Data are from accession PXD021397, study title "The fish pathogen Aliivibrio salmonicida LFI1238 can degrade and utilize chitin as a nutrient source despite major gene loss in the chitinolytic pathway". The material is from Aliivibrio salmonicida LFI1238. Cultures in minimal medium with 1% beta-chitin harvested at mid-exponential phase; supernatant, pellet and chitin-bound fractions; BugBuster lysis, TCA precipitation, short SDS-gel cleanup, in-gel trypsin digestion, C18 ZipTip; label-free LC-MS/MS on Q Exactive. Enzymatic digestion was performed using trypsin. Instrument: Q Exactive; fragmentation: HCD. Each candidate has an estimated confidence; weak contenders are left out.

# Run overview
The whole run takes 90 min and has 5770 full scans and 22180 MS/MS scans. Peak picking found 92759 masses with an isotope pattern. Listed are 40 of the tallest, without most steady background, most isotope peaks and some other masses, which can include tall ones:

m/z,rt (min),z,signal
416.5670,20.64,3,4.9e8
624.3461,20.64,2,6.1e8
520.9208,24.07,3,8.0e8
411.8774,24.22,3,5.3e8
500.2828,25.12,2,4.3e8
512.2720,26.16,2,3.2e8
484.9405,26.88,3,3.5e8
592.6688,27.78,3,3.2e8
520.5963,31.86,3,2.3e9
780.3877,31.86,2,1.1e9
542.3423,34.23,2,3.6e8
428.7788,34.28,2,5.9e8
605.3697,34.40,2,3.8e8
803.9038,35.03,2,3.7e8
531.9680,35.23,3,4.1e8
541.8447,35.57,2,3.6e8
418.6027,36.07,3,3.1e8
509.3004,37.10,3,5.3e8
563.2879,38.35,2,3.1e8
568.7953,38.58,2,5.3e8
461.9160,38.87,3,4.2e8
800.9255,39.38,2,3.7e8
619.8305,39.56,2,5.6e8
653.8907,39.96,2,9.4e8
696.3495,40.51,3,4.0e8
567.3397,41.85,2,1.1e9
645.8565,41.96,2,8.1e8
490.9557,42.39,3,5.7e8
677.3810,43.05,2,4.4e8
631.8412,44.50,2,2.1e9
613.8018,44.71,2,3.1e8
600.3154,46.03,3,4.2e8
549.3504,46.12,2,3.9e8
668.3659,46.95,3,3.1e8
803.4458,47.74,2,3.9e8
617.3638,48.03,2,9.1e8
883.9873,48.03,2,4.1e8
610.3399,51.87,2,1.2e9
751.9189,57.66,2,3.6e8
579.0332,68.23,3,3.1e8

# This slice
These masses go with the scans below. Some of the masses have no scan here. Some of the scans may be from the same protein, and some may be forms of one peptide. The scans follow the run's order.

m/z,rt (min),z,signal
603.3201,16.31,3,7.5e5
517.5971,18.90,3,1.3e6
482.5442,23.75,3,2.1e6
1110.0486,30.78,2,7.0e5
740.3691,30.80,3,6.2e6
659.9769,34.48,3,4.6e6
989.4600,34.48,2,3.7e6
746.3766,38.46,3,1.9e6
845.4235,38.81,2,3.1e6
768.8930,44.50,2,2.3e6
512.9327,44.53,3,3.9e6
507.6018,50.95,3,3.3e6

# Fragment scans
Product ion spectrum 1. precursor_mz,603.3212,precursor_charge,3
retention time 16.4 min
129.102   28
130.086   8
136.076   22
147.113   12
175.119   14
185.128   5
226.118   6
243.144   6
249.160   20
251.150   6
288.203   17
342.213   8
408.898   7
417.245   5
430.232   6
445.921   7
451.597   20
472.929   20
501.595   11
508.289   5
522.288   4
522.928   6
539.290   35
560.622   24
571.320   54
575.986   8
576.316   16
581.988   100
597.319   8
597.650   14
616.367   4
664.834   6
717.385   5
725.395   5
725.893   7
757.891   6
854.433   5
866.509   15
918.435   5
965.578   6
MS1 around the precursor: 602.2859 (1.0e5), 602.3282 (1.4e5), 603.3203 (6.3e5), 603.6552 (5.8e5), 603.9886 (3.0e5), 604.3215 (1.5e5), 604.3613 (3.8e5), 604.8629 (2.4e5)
Fragment assignments: 581.99 parent-64^3+ | 129.10 y1-18 | 136.08 imm Y | 249.16 a2 | 472.93 y11^3+ | 597.65 parent-17^3+ | 147.11 y1 | 130.09 y1-17 | 597.32 parent-18^3+ | 757.89 y12-17^2+ | 522.29 b8^2+
Matches: {"YIDLRRPEM(ox)SDRIK": "60%", "another sequence or form": "40%"}
Protein: Aspartate--tRNA ligase (aspS, B6EGJ1), if the peptide is right

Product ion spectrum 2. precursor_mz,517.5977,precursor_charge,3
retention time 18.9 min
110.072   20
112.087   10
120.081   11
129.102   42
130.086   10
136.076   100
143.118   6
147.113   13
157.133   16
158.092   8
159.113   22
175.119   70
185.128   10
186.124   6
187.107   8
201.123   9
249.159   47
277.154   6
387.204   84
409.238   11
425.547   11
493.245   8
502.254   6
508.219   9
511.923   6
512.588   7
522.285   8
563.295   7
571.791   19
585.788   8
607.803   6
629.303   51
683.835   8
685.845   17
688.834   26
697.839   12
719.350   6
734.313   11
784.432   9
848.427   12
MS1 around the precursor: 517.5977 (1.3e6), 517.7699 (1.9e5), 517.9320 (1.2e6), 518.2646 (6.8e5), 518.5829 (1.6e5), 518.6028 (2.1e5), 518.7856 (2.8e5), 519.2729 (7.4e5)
Fragment assignments: 136.08 imm Y | 387.20 y9^3+ | 175.12 y1 | 629.30 y10-17^2+ | 249.16 a2 | 688.83 b11^2+ | 571.79 y9-17^2+ | 685.85 y11-17^2+ | 734.31 y6 | 425.55 y10^3+ | 409.24 b6^2+ | 112.09 imm R-17 | 508.22 y4 | 158.09 y1-17 | 522.29 b8^2+ | 277.15 b2 | 511.92 parent-17^3+
Matches: {"YIDLRRPEMSDR": "90%"}
Protein: Aspartate--tRNA ligase (aspS, B6EGJ1)

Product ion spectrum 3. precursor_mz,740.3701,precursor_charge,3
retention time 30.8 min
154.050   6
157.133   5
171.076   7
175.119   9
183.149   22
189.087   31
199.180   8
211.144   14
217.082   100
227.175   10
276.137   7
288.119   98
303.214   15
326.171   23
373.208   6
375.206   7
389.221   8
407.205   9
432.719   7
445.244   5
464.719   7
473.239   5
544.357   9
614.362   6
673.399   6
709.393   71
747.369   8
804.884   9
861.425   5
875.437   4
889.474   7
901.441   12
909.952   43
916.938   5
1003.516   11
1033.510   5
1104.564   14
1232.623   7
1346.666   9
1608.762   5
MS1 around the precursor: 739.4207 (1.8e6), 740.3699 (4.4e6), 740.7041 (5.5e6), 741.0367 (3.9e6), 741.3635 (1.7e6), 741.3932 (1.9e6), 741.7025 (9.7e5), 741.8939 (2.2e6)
Fragment assignments: 217.08 b2 | 288.12 b3 | 909.95 y15^2+ | 189.09 a2 | 326.17 int(PLD) | 183.15 int(LP-28) | 211.14 int(LP) | 1104.56 y9 | 901.44 y15-17^2+ | 1003.52 y8 | 804.88 y13^2+ | 544.36 y4 | 1346.67 y11 | 747.37 y12^2+ | 1232.62 y10 | 889.47 y7 | 673.40 y5 | 861.43 y14^2+ | 1608.76 y13 | 445.24 y7^2+ | 473.24 int(PLDF)
Matches: {"SEALPLDFNQTNSEEQRLK": "99%"}
Protein: Aspartate--tRNA ligase (aspS, B6EGJ1)

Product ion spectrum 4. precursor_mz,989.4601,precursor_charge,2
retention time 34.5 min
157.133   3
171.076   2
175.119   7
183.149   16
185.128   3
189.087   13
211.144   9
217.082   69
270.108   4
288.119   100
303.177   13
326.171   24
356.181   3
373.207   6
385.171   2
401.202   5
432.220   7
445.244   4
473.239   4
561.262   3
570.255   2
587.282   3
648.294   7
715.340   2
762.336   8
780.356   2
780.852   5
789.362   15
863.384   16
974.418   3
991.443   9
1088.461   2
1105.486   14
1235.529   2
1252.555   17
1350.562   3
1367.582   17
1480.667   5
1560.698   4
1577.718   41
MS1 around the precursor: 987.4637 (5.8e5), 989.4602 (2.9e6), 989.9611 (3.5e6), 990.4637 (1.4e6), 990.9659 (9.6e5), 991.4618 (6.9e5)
Relative to scan 3, the neutral mass is about 241.18 Da lighter. The peaks in common include that scan's b2 and b3. Shifted by that mass: that scan's y4 to 303.18 (y2 here), y5 to 432.22 (y3 here), y7 to 648.29 (y5 here), y8 to 762.34 (y6 here), y9 to 863.38 (y7 here).
Fragment assignments: 288.12 b3 | 217.08 b2 | 1577.72 y13 | 326.17 int(PLD) | 1252.56 y10 | 1367.58 y11 | 863.38 y7 | 183.15 int(LP-28) | 789.36 y13^2+ | 1105.49 y9 | 303.18 y2 | 189.09 a2 | 991.44 y8 | 211.14 int(LP) | 762.34 y6 | 648.29 y5 | 432.22 y3 | 175.12 y1 | 373.21 a4 | 780.85 y13-17^2+ | 1480.67 y12 | 401.20 b4 | 1560.70 y13-17 | 270.11 b3-18 | 473.24 int(PLDF) | 157.13 int(AL-28) | 561.26 y4 | 587.28 int(PLDFN) | 1350.56 y11-17 | 974.42 y8-17 | 185.13 int(AL) | 780.36 y13-18^2+ | 1088.46 y9-17 | 715.34 int(PLDFNQ) | 1235.53 y10-17
Matches: {"SEALPLDFNQTNSEEQR": "99%"}
Protein: Aspartate--tRNA ligase (aspS, B6EGJ1)

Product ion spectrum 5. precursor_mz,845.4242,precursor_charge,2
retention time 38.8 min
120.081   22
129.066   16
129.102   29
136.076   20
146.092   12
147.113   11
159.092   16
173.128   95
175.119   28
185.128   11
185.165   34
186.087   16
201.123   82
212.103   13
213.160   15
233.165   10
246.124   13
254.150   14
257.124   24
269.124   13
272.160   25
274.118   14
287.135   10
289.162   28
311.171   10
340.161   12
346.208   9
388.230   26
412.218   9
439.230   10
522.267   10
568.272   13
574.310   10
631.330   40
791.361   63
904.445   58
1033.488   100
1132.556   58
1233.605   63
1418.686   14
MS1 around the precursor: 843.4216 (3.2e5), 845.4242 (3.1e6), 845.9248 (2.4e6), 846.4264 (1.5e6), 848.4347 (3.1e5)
Fragment assignments: 1033.49 y8 | 173.13 a2 | 201.12 b2 | 1233.61 y10 | 791.36 y6 | 1132.56 y9 | 904.45 y7 | 631.33 y5 | 175.12 y1 | 289.16 y2 | 388.23 y3 | 272.16 b3 | 257.12 int(AGQ) | 129.07 int(AG) | 159.09 imm W | 186.09 int(GQ) | 254.15 b3-18 | 1418.69 y12 | 269.12 int(GQT-18) | 185.13 int(LA) | 287.14 int(GQT) | 439.23 b5-18 | 311.17 b4-18 | 574.31 y4
Matches: {"SLAGQTVELC(cam)GWVNR": "99%"}
Protein: Aspartate--tRNA ligase (aspS, B6EGJ1)

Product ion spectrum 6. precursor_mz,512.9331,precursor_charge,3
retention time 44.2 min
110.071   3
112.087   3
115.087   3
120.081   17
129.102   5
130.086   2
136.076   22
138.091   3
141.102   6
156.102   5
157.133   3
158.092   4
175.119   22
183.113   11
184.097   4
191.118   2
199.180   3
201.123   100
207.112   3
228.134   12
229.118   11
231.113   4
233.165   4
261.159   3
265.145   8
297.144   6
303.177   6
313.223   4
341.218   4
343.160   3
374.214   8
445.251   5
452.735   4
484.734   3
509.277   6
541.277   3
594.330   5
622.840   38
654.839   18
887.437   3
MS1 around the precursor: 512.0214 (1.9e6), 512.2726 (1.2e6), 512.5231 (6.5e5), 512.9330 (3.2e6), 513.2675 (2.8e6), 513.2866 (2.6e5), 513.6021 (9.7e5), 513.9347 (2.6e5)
Fragment assignments: 201.12 a2 | 622.84 y11-64^2+ | 175.12 y1 | 654.84 y11^2+ | 120.08 imm F | 228.13 int(LGG) | 229.12 b2 | 265.15 y4-64^2+ | 297.14 y4^2+ | 509.28 y8-64^2+ | 233.17 int(IF-28) | 452.74 y7-64^2+ | 158.09 y1-17 | 341.22 int(LGGL) | 112.09 imm R-17 | 343.16 b4 | 484.73 y7^2+ | 541.28 y8^2+ | 261.16 int(IF)
Matches: {"DLGGLIFIDM(ox)RDR": "99%"}
Protein: Aspartate--tRNA ligase (aspS, B6EGJ1)

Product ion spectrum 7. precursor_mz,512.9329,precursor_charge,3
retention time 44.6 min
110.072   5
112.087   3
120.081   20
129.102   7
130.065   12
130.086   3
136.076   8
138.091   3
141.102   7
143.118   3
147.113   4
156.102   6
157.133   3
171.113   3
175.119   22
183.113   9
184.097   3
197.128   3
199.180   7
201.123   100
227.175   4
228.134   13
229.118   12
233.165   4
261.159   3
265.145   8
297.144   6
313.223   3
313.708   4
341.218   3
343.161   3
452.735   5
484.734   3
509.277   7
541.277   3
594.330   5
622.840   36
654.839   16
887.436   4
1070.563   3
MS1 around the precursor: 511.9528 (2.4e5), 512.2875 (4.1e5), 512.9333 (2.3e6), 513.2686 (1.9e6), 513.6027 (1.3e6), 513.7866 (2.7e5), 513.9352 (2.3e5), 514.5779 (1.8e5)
Same precursor as scan 6 and at about the same time. The peaks in common include that scan's b2, b4, y1, y4^2+, y7^2+, y8^2+ and y11^2+.
Fragment assignments: 201.12 a2 | 622.84 y11-64^2+ | 175.12 y1 | 120.08 imm F | 654.84 y11^2+ | 228.13 int(LGG) | 229.12 b2 | 265.15 y4-64^2+ | 199.18 int(LI-28) | 509.28 y8-64^2+ | 297.14 y4^2+ | 452.74 y7-64^2+ | 233.17 int(IF-28) | 227.18 int(LI) | 541.28 y8^2+ | 341.22 int(LGGL) | 484.73 y7^2+ | 343.16 b4 | 112.09 imm R-17 | 171.11 int(LG) | 261.16 int(IF) | 143.12 int(LG-28)
Matches: {"DLGGLIFIDM(ox)RDR": "99%"}
Protein: Aspartate--tRNA ligase (aspS, B6EGJ1)

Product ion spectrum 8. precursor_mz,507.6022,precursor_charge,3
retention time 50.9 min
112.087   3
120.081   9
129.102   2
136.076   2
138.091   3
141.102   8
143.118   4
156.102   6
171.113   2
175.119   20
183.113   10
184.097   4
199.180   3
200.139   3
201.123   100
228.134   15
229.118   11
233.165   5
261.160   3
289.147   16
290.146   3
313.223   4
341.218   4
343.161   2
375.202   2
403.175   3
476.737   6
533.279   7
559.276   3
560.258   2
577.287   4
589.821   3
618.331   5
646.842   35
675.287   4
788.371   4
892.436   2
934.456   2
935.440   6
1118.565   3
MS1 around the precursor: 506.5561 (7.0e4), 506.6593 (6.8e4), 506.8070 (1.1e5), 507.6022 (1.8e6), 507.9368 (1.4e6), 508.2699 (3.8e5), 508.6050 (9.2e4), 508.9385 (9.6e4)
Compared with scan 7, the neutral mass is about 15.99 Da lighter. Recurring here: scan 7's b2, b4 and y1. Moved by the same mass, divided by the ion's charge: that scan's y4^2+ to 289.15, y7^2+ to 476.74, y8^2+ to 533.28, y11^2+ to 646.84.
Fragment assignments: 201.12 a2 | 646.84 y11^2+ | 175.12 y1 | 289.15 y4^2+ | 228.13 int(LGG) | 229.12 b2 | 120.08 imm F | 533.28 y8^2+ | 476.74 y7^2+ | 935.44 y7-17 | 233.17 int(IF-28) | 618.33 y10^2+ | 577.29 y4 | 675.29 y5-17 | 341.22 int(LGGL) | 143.12 int(LG-28) | 788.37 y6-17 | 112.09 imm R-17 | 290.15 y2 | 261.16 int(IF) | 559.28 y4-18 | 403.18 int(DMR) | 589.82 y9^2+ | 560.26 y4-17 | 343.16 b4 | 171.11 int(LG) | 934.46 y7-18
Matches: {"DLGGLIFIDMRDR": "99%"}
Protein: Aspartate--tRNA ligase (aspS, B6EGJ1)

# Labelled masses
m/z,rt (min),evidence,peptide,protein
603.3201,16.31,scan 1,YIDLRRPEM(ox)SDRIK (uncertain),"aspS, if the peptide is right"
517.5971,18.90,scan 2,YIDLRRPEMSDR,aspS
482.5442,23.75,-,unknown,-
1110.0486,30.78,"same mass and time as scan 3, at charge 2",SEALPLDFNQTNSEEQRLK,aspS
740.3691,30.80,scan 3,SEALPLDFNQTNSEEQRLK,aspS
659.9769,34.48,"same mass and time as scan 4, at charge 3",SEALPLDFNQTNSEEQR,aspS
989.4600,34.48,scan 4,SEALPLDFNQTNSEEQR,aspS
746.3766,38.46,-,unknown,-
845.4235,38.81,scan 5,SLAGQTVELC(cam)GWVNR,aspS
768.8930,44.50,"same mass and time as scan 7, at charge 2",DLGGLIFIDM(ox)RDR,aspS
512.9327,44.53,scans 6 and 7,DLGGLIFIDM(ox)RDR,aspS
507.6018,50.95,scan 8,DLGGLIFIDMRDR,aspS

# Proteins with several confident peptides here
- Scans 2, 3, 4, 5, 6, 7 and 8: 5 peptides of Aspartate--tRNA ligase (aspS, B6EGJ1). These scans cover residues 12-26, 29-41, 105-123 and 126-137 of its 591 residues. Scan 1 may belong here too.